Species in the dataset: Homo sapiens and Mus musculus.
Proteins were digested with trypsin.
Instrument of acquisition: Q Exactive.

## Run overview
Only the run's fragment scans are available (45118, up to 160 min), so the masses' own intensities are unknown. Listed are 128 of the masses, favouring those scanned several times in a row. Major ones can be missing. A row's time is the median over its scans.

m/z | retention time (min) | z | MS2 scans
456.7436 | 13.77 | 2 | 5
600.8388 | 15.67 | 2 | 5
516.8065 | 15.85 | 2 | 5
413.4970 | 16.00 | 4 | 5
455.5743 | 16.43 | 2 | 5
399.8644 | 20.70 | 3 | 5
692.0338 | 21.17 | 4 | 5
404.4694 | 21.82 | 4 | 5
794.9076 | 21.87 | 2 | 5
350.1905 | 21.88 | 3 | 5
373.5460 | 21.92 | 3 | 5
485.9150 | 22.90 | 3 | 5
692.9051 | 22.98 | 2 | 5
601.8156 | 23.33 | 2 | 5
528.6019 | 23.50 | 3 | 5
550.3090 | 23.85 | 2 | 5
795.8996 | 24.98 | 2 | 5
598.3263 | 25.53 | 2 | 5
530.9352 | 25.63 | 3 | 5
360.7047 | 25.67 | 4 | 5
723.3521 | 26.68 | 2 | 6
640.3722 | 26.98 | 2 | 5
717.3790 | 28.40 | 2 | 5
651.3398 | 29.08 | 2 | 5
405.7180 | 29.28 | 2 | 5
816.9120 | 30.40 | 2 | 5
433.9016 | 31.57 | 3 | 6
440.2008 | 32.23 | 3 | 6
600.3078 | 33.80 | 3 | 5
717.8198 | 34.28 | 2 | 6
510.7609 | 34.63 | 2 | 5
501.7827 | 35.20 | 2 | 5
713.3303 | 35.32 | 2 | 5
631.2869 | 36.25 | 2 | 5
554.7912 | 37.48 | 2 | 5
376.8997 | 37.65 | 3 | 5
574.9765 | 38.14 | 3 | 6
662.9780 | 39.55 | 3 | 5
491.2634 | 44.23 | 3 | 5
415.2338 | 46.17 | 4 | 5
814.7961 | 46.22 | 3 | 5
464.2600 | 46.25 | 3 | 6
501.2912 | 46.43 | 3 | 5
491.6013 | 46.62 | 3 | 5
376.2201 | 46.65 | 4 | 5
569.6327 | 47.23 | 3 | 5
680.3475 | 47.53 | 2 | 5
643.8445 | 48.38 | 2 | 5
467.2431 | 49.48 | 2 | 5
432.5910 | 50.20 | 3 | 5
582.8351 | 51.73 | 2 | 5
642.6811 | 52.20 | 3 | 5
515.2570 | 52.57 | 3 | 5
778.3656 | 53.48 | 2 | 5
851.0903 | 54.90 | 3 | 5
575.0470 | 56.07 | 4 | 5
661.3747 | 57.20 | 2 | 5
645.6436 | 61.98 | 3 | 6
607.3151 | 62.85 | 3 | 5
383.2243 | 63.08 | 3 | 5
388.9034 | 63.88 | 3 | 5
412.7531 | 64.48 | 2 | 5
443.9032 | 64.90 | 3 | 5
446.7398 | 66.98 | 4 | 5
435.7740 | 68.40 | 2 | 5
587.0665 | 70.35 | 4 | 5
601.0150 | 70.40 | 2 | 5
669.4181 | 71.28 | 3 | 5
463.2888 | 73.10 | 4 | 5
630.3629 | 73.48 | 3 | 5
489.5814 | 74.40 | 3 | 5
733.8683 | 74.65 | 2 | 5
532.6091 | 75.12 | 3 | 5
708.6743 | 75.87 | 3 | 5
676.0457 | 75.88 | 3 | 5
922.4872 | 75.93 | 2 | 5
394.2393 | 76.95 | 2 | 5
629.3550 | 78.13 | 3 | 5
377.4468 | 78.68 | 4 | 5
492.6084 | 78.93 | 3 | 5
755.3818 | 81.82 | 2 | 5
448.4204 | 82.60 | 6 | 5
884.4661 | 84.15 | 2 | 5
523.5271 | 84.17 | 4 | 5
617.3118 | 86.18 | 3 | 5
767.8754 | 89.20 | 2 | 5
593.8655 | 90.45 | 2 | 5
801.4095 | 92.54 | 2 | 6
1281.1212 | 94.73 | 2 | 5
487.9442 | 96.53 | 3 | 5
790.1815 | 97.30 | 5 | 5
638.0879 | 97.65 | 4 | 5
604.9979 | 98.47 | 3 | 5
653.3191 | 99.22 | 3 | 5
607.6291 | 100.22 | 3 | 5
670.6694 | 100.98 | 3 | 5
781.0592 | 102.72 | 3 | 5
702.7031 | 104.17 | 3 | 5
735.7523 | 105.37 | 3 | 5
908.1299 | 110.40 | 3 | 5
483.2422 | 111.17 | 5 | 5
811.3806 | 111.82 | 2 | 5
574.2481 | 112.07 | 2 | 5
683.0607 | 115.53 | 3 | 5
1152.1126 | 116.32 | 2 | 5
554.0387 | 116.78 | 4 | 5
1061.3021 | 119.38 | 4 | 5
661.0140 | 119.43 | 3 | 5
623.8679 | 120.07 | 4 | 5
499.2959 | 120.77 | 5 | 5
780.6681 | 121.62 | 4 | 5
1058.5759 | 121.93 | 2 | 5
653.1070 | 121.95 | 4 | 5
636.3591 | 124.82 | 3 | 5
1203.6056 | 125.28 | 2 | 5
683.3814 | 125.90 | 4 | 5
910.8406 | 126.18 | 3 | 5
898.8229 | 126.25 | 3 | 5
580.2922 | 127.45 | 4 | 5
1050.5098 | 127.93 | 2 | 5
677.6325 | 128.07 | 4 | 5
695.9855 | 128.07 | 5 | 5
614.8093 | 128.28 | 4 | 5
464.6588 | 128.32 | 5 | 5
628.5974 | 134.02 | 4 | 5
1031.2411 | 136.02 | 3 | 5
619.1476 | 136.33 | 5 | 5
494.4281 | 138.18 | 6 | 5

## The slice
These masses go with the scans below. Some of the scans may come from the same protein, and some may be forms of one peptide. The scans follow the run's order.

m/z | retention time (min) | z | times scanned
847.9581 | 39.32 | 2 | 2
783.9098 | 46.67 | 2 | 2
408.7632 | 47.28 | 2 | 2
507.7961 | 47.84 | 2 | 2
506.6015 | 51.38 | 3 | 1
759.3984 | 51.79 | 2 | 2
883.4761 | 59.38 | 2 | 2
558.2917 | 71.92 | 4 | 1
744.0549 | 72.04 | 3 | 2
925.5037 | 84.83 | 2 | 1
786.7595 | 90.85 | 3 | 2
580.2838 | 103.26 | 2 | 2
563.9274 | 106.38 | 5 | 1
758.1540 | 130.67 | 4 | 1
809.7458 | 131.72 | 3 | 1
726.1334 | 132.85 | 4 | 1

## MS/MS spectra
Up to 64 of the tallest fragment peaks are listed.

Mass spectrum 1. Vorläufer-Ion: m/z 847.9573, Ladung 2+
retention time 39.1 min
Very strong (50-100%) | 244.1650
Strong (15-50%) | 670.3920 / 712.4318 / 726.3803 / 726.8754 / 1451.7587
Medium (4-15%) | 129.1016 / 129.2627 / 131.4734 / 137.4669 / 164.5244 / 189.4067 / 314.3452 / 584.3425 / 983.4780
Best candidate: KAAELAKGQGPGEVDPK
How sure: 0.60
Alternative assignments: something unlisted [0.40]
From: NADH dehydrogenase [ubiquinone] 1 beta subcomplex subunit 7 (NDUFB7, P17568), if the peptide is right
Annotation: 244.17 -> y2, 1451.76 -> b15, 726.88 -> b15 2+ M+1, 726.38 -> b15 2+, 712.43 -> b7, 983.48 -> y10, 584.34 -> b6, 129.10 -> y1-H2O

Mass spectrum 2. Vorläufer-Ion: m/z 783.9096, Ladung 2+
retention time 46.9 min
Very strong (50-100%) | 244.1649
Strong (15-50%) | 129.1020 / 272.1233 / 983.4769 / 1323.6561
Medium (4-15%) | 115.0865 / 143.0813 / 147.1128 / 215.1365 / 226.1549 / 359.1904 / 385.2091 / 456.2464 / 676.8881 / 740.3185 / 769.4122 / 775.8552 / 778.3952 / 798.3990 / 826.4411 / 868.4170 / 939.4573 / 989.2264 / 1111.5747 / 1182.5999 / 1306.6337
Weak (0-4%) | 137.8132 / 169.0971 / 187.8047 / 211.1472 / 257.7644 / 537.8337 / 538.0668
Best candidate: AAELAKGQGPGEVDPK
How sure: 0.99
From: NADH dehydrogenase [ubiquinone] 1 beta subcomplex subunit 7 (NDUFB7, P17568)
Annotation: 244.16 -> y2, 1323.66 -> b14, 129.10 -> y1-H2O, 272.12 -> b3, 983.48 -> y10, 226.15 -> y2-H2O, 385.21 -> b4, 143.08 -> b2, 147.11 -> y1, 798.40 -> y8, 359.19 -> y3, 456.25 -> b5, 769.41 -> b8, 1111.57 -> y11, 115.09 -> a2, 1306.63 -> b14-NH3, 826.44 -> b9, 1182.60 -> y12

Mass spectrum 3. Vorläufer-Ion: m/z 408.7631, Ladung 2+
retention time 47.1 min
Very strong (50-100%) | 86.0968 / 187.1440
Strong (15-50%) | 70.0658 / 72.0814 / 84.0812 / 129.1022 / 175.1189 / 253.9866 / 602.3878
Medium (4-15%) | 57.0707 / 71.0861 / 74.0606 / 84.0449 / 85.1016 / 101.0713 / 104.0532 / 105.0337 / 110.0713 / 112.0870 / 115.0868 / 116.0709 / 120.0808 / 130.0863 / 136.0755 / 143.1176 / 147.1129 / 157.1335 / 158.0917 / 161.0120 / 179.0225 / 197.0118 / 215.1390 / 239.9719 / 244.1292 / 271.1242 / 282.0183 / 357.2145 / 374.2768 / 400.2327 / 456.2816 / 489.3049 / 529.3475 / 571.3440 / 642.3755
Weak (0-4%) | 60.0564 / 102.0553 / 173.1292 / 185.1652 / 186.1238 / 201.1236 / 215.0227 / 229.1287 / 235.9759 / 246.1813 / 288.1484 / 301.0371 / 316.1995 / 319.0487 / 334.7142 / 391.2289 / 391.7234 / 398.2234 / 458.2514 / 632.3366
Best candidate: TILDKVK
How sure: 0.98
From: Pyrroline-5-carboxylate reductase 1, mitochondrial (PYCR1, P32322)
Annotation: 187.14 -> a2, 86.10 -> imm(L/I), 129.10 -> y1-H2O, 84.08 -> imm(K-NH3), 602.39 -> y5, 72.08 -> imm(V), 215.14 -> b2, 74.06 -> a1, 456.28 -> int(LDKV), 374.28 -> y3, 130.09 -> y1-NH3, 489.30 -> y4, 147.11 -> y1, 571.34 -> b5, 357.21 -> int(LDK), 244.13 -> int(DK), 246.18 -> y2

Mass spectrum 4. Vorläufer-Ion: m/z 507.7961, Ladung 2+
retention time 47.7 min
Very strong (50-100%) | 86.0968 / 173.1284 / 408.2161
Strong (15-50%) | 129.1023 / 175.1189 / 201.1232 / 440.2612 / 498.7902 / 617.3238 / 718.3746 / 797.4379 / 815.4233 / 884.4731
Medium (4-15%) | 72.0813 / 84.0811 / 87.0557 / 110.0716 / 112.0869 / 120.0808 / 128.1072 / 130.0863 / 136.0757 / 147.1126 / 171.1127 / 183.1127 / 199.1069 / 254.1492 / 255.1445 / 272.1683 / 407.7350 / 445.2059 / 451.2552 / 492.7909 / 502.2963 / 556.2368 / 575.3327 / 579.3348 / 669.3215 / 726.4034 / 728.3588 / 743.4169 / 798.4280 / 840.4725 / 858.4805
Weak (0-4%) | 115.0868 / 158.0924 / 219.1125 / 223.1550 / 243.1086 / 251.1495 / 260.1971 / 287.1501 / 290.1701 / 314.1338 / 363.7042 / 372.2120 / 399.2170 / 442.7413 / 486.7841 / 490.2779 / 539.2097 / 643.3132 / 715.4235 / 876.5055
Best candidate: LSAFRPAPR
How sure: 0.99
From: Pyrroline-5-carboxylate reductase 1, mitochondrial (PYCR1, P32322)
Annotation: 173.13 -> a2, 86.10 -> imm(L/I), 440.26 -> y4, 201.12 -> b2, 498.79 -> p-H2O 2+, 175.12 -> y1, 884.47 -> y8-NH3, 797.44 -> y7-NH3, 254.15 -> b3-H2O, 112.09 -> imm(R-NH3), 726.40 -> b7-NH3, 255.14 -> y2-NH3, 575.33 -> b5, 743.42 -> b7, 451.26 -> y8 2+, 120.08 -> imm(F), 183.11 -> b2-H2O, 579.33 -> y5-NH3, 272.17 -> y2, 407.74 -> y7 2+, 840.47 -> b8, 219.11 -> int(AF), 363.70 -> b7-NH3 2+, 715.42 -> a7, 372.21 -> b7 2+, 399.22 -> y7-NH3 2+, 442.74 -> y8-NH3 2+, 290.17 -> y5-NH3 2+, 158.09 -> y1-NH3

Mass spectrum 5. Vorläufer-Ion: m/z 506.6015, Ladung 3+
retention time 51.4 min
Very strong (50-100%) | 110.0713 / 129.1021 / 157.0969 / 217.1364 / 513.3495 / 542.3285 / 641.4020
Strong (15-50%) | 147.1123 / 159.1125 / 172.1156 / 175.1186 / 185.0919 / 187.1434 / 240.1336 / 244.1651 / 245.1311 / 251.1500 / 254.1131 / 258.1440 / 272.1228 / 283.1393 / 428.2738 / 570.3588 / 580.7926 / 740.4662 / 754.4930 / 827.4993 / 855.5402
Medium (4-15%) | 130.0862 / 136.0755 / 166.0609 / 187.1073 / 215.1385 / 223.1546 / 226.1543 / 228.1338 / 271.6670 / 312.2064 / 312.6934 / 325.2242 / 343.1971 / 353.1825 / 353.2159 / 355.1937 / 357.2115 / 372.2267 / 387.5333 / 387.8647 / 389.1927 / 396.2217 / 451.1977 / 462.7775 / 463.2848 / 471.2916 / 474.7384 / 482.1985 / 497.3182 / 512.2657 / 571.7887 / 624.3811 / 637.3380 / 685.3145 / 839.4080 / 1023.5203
Best candidate: MLLHSEQHPGQLK
How sure: 0.99
From: Pyrroline-5-carboxylate reductase 1, mitochondrial (PYCR1, P32322)
Annotation: 129.10 -> y1-H2O, 110.07 -> imm(H), 217.14 -> a2, 542.33 -> y5, 580.79 -> y10 2+, 283.14 -> int(PGQ), 245.13 -> b2, 147.11 -> y1, 271.67 -> y5 2+, 130.09 -> y1-NH3, 1023.52 -> y9, 512.27 -> y9 2+, 637.34 -> y11 2+, 387.86 -> y10 3+ M+1, 571.79 -> y10-H2O 2+, 482.20 -> int(HSEQ), 839.41 -> b7, 396.22 -> int(PGQL), 387.53 -> y10 3+
Probable second peptide in the scan: SPSVAVVQPK (2+, m/z 506.30): 185.09 -> b2, 244.17 -> y2, 272.12 -> b3, 471.29 -> y4, 570.36 -> y5, 740.47 -> y7, 827.50 -> y8

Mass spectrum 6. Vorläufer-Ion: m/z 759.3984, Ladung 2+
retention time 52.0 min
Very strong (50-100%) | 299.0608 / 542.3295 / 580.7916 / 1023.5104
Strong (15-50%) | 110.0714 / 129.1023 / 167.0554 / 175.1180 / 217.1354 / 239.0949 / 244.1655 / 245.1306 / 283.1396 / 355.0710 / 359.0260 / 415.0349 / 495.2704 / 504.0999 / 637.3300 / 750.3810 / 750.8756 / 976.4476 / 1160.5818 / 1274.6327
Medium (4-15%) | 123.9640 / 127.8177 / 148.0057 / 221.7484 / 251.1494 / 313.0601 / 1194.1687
The same neutral mass as scan 5, at another charge. The peaks in common include scan 5's b2, y5, y9, y10 2+ and y11 2+.
Best candidate: MLLHSEQHPGQLK
How sure: 0.90
From: Pyrroline-5-carboxylate reductase 1, mitochondrial (PYCR1, P32322)
Annotation: 542.33 -> y5, 580.79 -> y10 2+, 1023.51 -> y9, 110.07 -> imm(H), 217.14 -> a2, 245.13 -> b2, 1160.58 -> y10, 976.45 -> b8, 283.14 -> int(PGQ), 129.10 -> y1-H2O, 637.33 -> y11 2+, 495.27 -> b4, 750.88 -> p-NH3 2+, 750.38 -> p-H2O 2+, 251.15 -> int(LH)

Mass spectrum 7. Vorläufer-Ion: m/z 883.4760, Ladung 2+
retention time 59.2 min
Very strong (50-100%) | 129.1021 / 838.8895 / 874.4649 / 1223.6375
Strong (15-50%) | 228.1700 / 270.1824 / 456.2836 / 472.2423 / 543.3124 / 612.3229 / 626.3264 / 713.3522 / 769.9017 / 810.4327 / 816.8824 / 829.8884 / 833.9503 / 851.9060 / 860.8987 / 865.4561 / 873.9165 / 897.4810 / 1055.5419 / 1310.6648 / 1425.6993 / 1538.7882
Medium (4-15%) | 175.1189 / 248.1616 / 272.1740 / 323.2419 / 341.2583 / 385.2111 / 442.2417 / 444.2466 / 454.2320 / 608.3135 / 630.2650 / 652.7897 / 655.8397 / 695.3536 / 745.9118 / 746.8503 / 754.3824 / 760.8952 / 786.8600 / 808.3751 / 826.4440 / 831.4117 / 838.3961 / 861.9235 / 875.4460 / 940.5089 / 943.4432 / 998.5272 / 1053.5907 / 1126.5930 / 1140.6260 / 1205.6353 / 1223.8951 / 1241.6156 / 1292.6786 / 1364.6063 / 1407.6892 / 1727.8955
Best candidate: VKLDSPAGTALSPSGHTK
How sure: 0.99
From: Pyrroline-5-carboxylate reductase 1, mitochondrial (PYCR1, P32322)
Annotation: 1223.64 -> y13, 129.10 -> y1-H2O, 874.46 -> p-H2O 2+, 1310.66 -> y14, 626.33 -> y6, 1425.70 -> y15, 713.35 -> y7, 228.17 -> b2, 1538.79 -> y16, 543.31 -> b5, 1055.54 -> y11, 897.48 -> y9, 456.28 -> b4, 810.43 -> b17 2+, 833.95 -> y17 2+, 769.90 -> y16 2+, 612.32 -> y13 2+, 1053.59 -> b11, 826.44 -> y8, 1126.59 -> y12, 341.26 -> b3, 1407.69 -> y15-H2O, 1205.64 -> y13-H2O, 385.21 -> int(LSPS), 248.16 -> y2, 1292.68 -> y14-H2O, 655.84 -> y14 2+, 998.53 -> y10, 323.24 -> b3-H2O, 442.24 -> y4, 1140.63 -> b12, 444.25 -> int(KLDS), 608.31 -> y6-H2O, 760.90 -> y16-H2O 2+, 695.35 -> y7-H2O, 940.51 -> b10

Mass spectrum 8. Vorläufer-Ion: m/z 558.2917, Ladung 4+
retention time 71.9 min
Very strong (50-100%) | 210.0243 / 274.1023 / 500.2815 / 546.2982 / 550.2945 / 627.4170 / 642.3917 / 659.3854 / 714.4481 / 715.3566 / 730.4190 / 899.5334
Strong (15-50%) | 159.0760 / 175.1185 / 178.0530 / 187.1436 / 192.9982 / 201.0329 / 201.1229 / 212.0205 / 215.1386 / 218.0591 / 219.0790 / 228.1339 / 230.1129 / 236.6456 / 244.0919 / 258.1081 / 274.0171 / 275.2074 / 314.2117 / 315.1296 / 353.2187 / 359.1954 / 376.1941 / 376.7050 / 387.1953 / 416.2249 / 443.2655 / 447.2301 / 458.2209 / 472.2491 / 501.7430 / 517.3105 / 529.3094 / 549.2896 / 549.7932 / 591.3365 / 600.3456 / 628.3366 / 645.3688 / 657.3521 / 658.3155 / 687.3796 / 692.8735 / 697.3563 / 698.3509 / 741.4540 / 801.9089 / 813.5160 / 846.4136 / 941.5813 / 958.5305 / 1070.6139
Best candidate: TRELQSMADQEQVSPAAIKK
How sure: 0.99
From: Pyrroline-5-carboxylate reductase 1, mitochondrial (PYCR1, P32322)
Annotation: 714.45 -> y7, 627.42 -> y6, 500.28 -> b4, 387.20 -> b3, 813.52 -> y8, 628.34 -> b5, 692.87 -> y13 2+, 275.21 -> y2, 697.36 -> b6-H2O, 314.21 -> y6 2+, 941.58 -> y9, 1070.61 -> y10, 458.22 -> int(ELQS), 657.35 -> y12 2+, 698.35 -> b6-NH3, 801.91 -> y15 2+, 846.41 -> b7, 315.13 -> int(ADQ), 600.35 -> a5, 353.22 -> int(PAAI)
Probable second peptide in the scan: GC(cam)GTVLLSGPR (2+, m/z 558.80): 175.12 -> y1, 218.06 -> b2, 416.22 -> y4, 529.31 -> y5, 642.39 -> y6, 741.45 -> y7, 899.53 -> y9

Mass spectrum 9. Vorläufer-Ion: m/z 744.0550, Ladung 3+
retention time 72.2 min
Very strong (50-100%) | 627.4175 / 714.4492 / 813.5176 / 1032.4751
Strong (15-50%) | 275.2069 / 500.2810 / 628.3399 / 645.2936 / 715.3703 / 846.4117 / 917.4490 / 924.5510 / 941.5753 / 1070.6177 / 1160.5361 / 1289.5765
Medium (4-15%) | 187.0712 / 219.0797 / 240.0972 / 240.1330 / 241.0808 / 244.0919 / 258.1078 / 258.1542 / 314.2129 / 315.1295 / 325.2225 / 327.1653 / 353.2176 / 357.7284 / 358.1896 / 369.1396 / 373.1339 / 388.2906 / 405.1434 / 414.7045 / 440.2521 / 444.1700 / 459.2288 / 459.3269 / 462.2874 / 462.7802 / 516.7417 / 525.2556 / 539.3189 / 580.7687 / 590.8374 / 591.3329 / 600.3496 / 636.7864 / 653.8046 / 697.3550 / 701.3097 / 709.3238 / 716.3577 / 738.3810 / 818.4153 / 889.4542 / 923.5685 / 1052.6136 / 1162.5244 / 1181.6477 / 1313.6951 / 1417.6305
Same neutral mass as scan 8, at another charge and at about the same time. Recurring here: that scan's b7, y2, y6, y6 2+, y7, y8, y9 and y10.
Best candidate: TRELQSMADQEQVSPAAIKK
How sure: 0.99
From: Pyrroline-5-carboxylate reductase 1, mitochondrial (PYCR1, P32322)
Annotation: 714.45 -> y7, 813.52 -> y8, 1032.48 -> b9, 627.42 -> y6, 917.45 -> b8, 846.41 -> b7, 628.34 -> b5, 941.58 -> y9, 1289.58 -> b11, 715.37 -> b6, 275.21 -> y2, 1070.62 -> y10, 645.29 -> b11 2+, 1160.54 -> b10, 924.55 -> y9-NH3, 500.28 -> b4, 327.17 -> int(SPAA), 244.09 -> int(DQ), 258.11 -> int(QE), 516.74 -> b9 2+, 818.42 -> a7, 388.29 -> y3, 889.45 -> a8, 240.13 -> int(PAA), 1417.63 -> b12, 591.33 -> y11-NH3 2+, 240.10 -> int(QE-H2O), 462.78 -> y9-NH3 2+, 459.33 -> y4, 697.36 -> b6-H2O, 373.13 -> int(DQE), 1313.70 -> y12, 738.38 -> p-NH3 3+, 459.23 -> b8 2+, 590.84 -> y11-H2O 2+, 1181.65 -> y11-NH3, 353.22 -> int(PAAI), 314.21 -> y6 2+, 462.29 -> y9-H2O 2+, 358.19 -> b6 2+, 580.77 -> b10 2+, 709.32 -> b12 2+, 315.13 -> int(ADQ), 405.14 -> int(SMAD), 923.57 -> y9-H2O, 187.07 -> int(AD), 357.73 -> y7 2+, 414.70 -> b7-H2O 2+, 219.08 -> int(SM), 258.15 -> b2, 600.35 -> a5, 444.17 -> int(ADQE), 1052.61 -> y10-H2O

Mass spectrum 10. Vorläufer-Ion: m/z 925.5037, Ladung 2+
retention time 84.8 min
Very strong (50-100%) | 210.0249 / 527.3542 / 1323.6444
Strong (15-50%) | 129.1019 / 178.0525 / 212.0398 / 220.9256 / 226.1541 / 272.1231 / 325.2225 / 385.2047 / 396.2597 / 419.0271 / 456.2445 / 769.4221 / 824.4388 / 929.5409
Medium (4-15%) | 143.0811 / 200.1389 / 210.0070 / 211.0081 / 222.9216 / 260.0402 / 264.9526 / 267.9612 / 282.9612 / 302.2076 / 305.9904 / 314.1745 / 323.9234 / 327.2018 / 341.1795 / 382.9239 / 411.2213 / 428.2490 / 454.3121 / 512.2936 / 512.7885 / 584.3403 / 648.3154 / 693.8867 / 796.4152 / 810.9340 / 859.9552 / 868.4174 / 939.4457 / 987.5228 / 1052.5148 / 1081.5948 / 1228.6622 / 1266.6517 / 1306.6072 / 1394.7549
Compared with scan 2, this peptide measures about 283.19 Da heavier. Recurring here: scan 2's b2, b3, b4, b5, b8 and b14. Moved by the same mass: scan 2's y2 to 527.35 (y5 here), y8 to 1081.59 (y11 here), y10 to 1266.65 (y13 here), y11 to 1394.75 (y14 here).
Best candidate: AAELAKGQGPGEVDPKVAL
How sure: 0.99
From: NADH dehydrogenase [ubiquinone] 1 beta subcomplex subunit 7 (NDUFB7, P17568)
Annotation: 1323.64 -> b14, 527.35 -> y5, 226.15 -> int(PK), 824.44 -> b17 2+, 456.24 -> b5, 325.22 -> int(PKV), 272.12 -> b3, 769.42 -> b8, 385.20 -> b4, 396.26 -> int(PKVA), 1081.59 -> y11, 143.08 -> b2, 1266.65 -> y13, 1394.75 -> y14, 512.79 -> y10 2+, 859.96 -> b18 2+, 584.34 -> b6, 1306.61 -> b14-NH3, 428.25 -> a5, 302.21 -> y3, 341.18 -> int(DPK), 200.14 -> int(AK)

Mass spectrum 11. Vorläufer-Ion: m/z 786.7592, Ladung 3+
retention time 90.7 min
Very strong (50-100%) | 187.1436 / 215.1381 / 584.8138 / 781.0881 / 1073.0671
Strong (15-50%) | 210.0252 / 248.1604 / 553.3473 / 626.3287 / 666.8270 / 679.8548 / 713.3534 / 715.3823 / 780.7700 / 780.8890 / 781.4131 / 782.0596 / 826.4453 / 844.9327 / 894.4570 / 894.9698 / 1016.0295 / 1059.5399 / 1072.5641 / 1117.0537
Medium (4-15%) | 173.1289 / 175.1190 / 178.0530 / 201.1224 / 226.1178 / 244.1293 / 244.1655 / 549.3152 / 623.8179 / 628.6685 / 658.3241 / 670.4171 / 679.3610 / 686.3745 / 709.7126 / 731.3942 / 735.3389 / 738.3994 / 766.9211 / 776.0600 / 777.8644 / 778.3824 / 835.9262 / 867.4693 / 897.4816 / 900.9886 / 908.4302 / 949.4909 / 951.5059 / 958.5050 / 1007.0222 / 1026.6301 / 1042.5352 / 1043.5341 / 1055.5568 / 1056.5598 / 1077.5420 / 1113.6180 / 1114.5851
Best candidate: no peptide assigned

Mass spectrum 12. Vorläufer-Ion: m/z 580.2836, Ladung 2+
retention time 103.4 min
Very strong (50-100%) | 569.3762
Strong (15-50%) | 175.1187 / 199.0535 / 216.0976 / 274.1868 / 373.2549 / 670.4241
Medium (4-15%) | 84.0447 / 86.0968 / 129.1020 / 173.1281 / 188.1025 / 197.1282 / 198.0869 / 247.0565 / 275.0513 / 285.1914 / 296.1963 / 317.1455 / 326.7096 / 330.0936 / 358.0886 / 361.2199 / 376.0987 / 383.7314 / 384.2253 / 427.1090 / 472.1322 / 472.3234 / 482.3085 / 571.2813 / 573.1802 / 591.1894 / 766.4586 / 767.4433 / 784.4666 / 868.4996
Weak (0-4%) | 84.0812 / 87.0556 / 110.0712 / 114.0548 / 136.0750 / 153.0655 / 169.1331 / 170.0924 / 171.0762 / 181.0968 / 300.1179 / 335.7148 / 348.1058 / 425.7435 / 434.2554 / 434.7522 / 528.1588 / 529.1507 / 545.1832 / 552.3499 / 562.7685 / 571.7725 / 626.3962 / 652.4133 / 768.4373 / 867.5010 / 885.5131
Best candidate: C(pyrocam)MTNTPVVVR
How sure: 0.75
Alternative assignments: something unlisted [0.25]
From: Pyrroline-5-carboxylate reductase 1, mitochondrial (PYCR1, P32322) (or a close relative), if the peptide is right
Annotation: 569.38 -> y5, 216.10 -> int(TN), 175.12 -> y1, 670.42 -> y6, 373.25 -> y3, 274.19 -> y2, 247.06 -> a2, 591.19 -> b5, 285.19 -> y5 2+, 326.71 -> y6-H2O 2+, 376.10 -> b3, 784.47 -> y7, 383.73 -> y7-H2O 2+, 767.44 -> y7-NH3, 472.32 -> y4, 766.46 -> y7-H2O, 384.23 -> y7-NH3 2+, 275.05 -> b2, 358.09 -> b3-H2O, 317.15 -> int(TNT), 573.18 -> b5-H2O, 197.13 -> int(PV), 472.13 -> b4-H2O, 296.20 -> int(PVV), 571.28 -> p-H2O 2+, 198.09 -> int(TN-H2O), 188.10 -> int(TN-CO), 87.06 -> imm(N), 434.26 -> y8-H2O 2+, 885.51 -> y8, 867.50 -> y8-H2O, 552.35 -> y5-NH3, 348.11 -> a3, 571.77 -> p-NH3 2+, 169.13 -> int(PV-CO), 652.41 -> y6-H2O, 335.71 -> y6 2+

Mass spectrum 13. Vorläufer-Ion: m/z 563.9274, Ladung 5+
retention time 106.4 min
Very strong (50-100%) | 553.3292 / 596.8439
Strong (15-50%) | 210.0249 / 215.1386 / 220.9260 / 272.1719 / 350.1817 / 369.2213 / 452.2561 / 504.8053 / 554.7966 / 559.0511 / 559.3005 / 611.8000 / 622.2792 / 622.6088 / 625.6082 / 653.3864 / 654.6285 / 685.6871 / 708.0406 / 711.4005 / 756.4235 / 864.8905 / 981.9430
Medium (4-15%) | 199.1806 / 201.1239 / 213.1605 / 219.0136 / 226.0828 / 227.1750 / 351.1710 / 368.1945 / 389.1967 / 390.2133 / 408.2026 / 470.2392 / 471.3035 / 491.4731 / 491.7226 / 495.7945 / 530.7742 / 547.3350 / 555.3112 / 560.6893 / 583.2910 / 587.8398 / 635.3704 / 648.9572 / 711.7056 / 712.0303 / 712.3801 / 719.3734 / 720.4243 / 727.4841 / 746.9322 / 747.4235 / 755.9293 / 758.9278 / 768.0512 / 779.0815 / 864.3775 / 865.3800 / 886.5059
Best candidate: TILDKVKLDSPAGTALSPSGHTKLLPR
How sure: 0.90
From: Pyrroline-5-carboxylate reductase 1, mitochondrial (PYCR1, P32322)
Annotation: 553.33 -> y10 2+, 596.84 -> y11 2+, 215.14 -> b2, 711.40 -> b14-H2O 2+, 504.81 -> y9 2+, 653.39 -> y12 2+, 369.22 -> y10 3+, 272.17 -> y2, 727.48 -> y6, 587.84 -> y11-H2O 2+, 755.93 -> b15 2+, 495.79 -> y9-H2O 2+, 758.93 -> y15-H2O 2+

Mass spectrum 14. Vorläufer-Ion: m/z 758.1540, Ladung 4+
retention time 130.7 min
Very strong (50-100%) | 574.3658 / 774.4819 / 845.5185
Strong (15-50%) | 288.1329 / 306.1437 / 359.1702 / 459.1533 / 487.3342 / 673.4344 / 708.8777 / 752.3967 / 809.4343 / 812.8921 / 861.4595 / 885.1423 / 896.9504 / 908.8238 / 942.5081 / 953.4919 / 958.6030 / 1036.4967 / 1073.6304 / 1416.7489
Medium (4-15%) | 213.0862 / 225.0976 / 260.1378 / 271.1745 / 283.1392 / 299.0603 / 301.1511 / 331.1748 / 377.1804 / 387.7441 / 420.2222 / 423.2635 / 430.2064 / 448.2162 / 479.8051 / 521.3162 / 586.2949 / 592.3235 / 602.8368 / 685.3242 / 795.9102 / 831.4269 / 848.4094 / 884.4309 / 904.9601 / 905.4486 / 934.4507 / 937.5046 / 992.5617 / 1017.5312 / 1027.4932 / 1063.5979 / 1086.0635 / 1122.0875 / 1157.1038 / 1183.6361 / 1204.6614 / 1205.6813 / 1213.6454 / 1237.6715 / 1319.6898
Best candidate: GFTAAGVLAAHKIMASSPDMDLATVSALRK
How sure: 0.99
From: Pyrroline-5-carboxylate reductase 1, mitochondrial (PYCR1, P32322)
Annotation: 774.48 -> y7, 845.52 -> y8, 574.37 -> y5, 288.13 -> b3-H2O, 306.14 -> b3, 708.88 -> y13 2+, 673.43 -> y6, 1416.75 -> y13, 359.17 -> b4-H2O, 958.60 -> y9, 1073.63 -> y10, 885.14 -> y26 3+, 459.15 -> int(PDMD), 861.46 -> y25 3+, 896.95 -> y17 2+, 809.43 -> y23 3+, 908.82 -> y27 3+, 953.49 -> y18 2+, 487.33 -> y4, 1036.50 -> b21 2+, 752.40 -> y14 2+, 942.51 -> y28 3+, 430.21 -> b5-H2O, 1204.66 -> y11, 377.18 -> b4, 479.81 -> y9 2+, 831.43 -> y16 2+, 1017.53 -> y19 2+, 795.91 -> y15 2+, 1157.10 -> y22 2+, 213.09 -> int(PD), 1086.06 -> y20 2+, 448.22 -> b5, 904.96 -> b19-NH3 2+, 423.26 -> y8 2+, 1213.65 -> y23 2+, 1319.69 -> y12, 586.29 -> b7-H2O, 301.15 -> int(TAAG), 387.74 -> y7 2+, 420.22 -> a5, 602.84 -> y11 2+, 1027.49 -> b21-H2O 2+

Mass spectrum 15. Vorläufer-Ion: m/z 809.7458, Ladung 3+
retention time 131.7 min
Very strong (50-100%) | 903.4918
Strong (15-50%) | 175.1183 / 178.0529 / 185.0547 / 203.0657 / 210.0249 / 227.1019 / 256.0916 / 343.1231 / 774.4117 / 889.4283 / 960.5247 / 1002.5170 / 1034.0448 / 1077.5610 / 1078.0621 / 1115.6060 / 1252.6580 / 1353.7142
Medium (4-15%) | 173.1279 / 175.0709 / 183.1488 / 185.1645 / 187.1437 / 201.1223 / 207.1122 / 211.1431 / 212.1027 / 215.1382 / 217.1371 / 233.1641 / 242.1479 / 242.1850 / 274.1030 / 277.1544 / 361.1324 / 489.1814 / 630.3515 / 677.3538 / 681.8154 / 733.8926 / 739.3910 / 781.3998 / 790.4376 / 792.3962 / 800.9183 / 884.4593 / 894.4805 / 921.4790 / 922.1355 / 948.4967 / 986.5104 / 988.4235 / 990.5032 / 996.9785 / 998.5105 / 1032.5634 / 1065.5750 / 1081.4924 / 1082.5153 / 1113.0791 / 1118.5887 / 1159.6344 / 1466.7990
Best candidate: DSASFNPELLTHILDGSPEKTR
How sure: 0.99
From: Peroxisomal acyl-coenzyme A oxidase 1 (ACOX1, Q15067)
Annotation: 903.49 -> y16 2+, 1078.06 -> y19 2+ M+1, 256.09 -> b3-H2O, 1002.52 -> y9, 960.52 -> y17 2+, 774.41 -> y7, 175.12 -> y1, 1115.61 -> y10, 185.05 -> b2-H2O, 227.10 -> int(PE), 1353.71 -> y12, 889.43 -> y8, 343.12 -> b4-H2O, 1252.66 -> y11, 1077.56 -> y19 2+, 203.07 -> b2, 1034.04 -> y18 2+, 630.35 -> y5, 790.44 -> y14 2+, 894.48 -> y16-H2O 2+, 175.07 -> a2, 361.13 -> b4, 215.14 -> int(LT), 187.14 -> int(LT-CO), 1466.80 -> y13, 274.10 -> b3, 677.35 -> y12 2+, 1113.08 -> y20 2+, 212.10 -> int(NP), 733.89 -> y13 2+

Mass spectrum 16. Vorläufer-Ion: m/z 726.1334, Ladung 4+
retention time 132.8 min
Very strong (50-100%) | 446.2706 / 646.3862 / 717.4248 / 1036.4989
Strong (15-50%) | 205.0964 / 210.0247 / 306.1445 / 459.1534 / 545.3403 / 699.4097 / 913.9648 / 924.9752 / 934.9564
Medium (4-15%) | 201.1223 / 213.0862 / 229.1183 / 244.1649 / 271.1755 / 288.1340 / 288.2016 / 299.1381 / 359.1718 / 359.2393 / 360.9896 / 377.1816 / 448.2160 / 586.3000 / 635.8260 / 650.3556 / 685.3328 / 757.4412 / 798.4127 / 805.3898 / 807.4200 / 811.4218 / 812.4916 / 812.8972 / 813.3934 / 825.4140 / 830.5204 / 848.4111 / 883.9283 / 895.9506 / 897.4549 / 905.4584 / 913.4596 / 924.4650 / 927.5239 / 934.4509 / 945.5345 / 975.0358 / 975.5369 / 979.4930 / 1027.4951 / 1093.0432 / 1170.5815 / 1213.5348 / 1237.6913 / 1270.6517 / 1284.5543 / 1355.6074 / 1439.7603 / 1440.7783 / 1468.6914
Compared with scan 14, the neutral mass is about 128.08 Da lighter. The peaks in common include that scan's b3, b4, b5 and b21 2+. Moved by the same mass: scan 14's y6 to 545.34 (y5 here), y7 to 646.39 (y6 here), y8 to 717.42 (y7 here), y10 to 945.53 (y9 here).
Best candidate: GFTAAGVLAAHKIMASSPDMDLATVSALR
How sure: 0.99
From: Pyrroline-5-carboxylate reductase 1, mitochondrial (PYCR1, P32322)
Annotation: 646.39 -> y6, 717.42 -> y7, 446.27 -> y4, 1036.50 -> b21 2+, 545.34 -> y5, 459.15 -> int(PDMD), 699.41 -> y7-H2O, 913.96 -> b19 2+ M+1, 205.10 -> b2, 306.14 -> b3, 848.41 -> b26 3+, 359.24 -> y3, 201.12 -> int(TV), 359.17 -> b4-H2O, 945.53 -> y9, 213.09 -> int(PD), 288.13 -> b3-H2O, 913.46 -> b19 2+, 271.18 -> y2-NH3, 927.52 -> y9-H2O, 1237.69 -> b13, 1270.65 -> y12-H2O, 377.18 -> b4, 1170.58 -> b24-NH3 2+, 1027.50 -> b21-H2O 2+, 812.49 -> y8-H2O, 448.22 -> b5, 807.42 -> b17 2+, 229.12 -> int(DL), 1093.04 -> b22 2+, 798.41 -> b17-H2O 2+, 586.30 -> b7-H2O, 1439.76 -> b15, 635.83 -> y12-H2O 2+, 288.20 -> y2

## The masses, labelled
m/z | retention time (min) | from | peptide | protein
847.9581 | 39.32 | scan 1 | KAAELAKGQGPGEVDPK (uncertain) | NDUFB7, if the peptide is right
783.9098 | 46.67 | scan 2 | AAELAKGQGPGEVDPK | NDUFB7
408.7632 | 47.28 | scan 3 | TILDKVK | PYCR1
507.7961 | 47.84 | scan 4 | LSAFRPAPR | PYCR1
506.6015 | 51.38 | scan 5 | MLLHSEQHPGQLK | PYCR1
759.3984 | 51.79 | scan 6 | MLLHSEQHPGQLK | PYCR1
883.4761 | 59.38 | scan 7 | VKLDSPAGTALSPSGHTK | PYCR1
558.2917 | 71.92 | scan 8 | TRELQSMADQEQVSPAAIKK | PYCR1
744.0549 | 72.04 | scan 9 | TRELQSMADQEQVSPAAIKK | PYCR1
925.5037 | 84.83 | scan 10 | AAELAKGQGPGEVDPKVAL | NDUFB7
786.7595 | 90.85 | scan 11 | unknown | -
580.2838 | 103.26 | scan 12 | C(pyrocam)MTNTPVVVR (uncertain) | PYCR1 (or a close relative), if the peptide is right
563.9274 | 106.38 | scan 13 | TILDKVKLDSPAGTALSPSGHTKLLPR | PYCR1
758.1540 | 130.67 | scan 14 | GFTAAGVLAAHKIMASSPDMDLATVSALRK | PYCR1
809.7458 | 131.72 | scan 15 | DSASFNPELLTHILDGSPEKTR | ACOX1
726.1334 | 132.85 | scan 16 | GFTAAGVLAAHKIMASSPDMDLATVSALR | PYCR1

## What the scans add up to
- Scans 2 and 10: 2 peptides of NADH dehydrogenase [ubiquinone] 1 beta subcomplex subunit 7 (NDUFB7, P17568). These scans cover residues 119-137 of its 137 residues. Scan 1 may belong here too.
- Scans 3, 4, 5, 6, 7, 8, 9, 13, 14 and 16: 8 peptides of Pyrroline-5-carboxylate reductase 1, mitochondrial (PYCR1, P32322). These scans cover residues 18-47, 108-116, 216-228 and 265-311 of its 319 residues. Scan 12 may belong here too.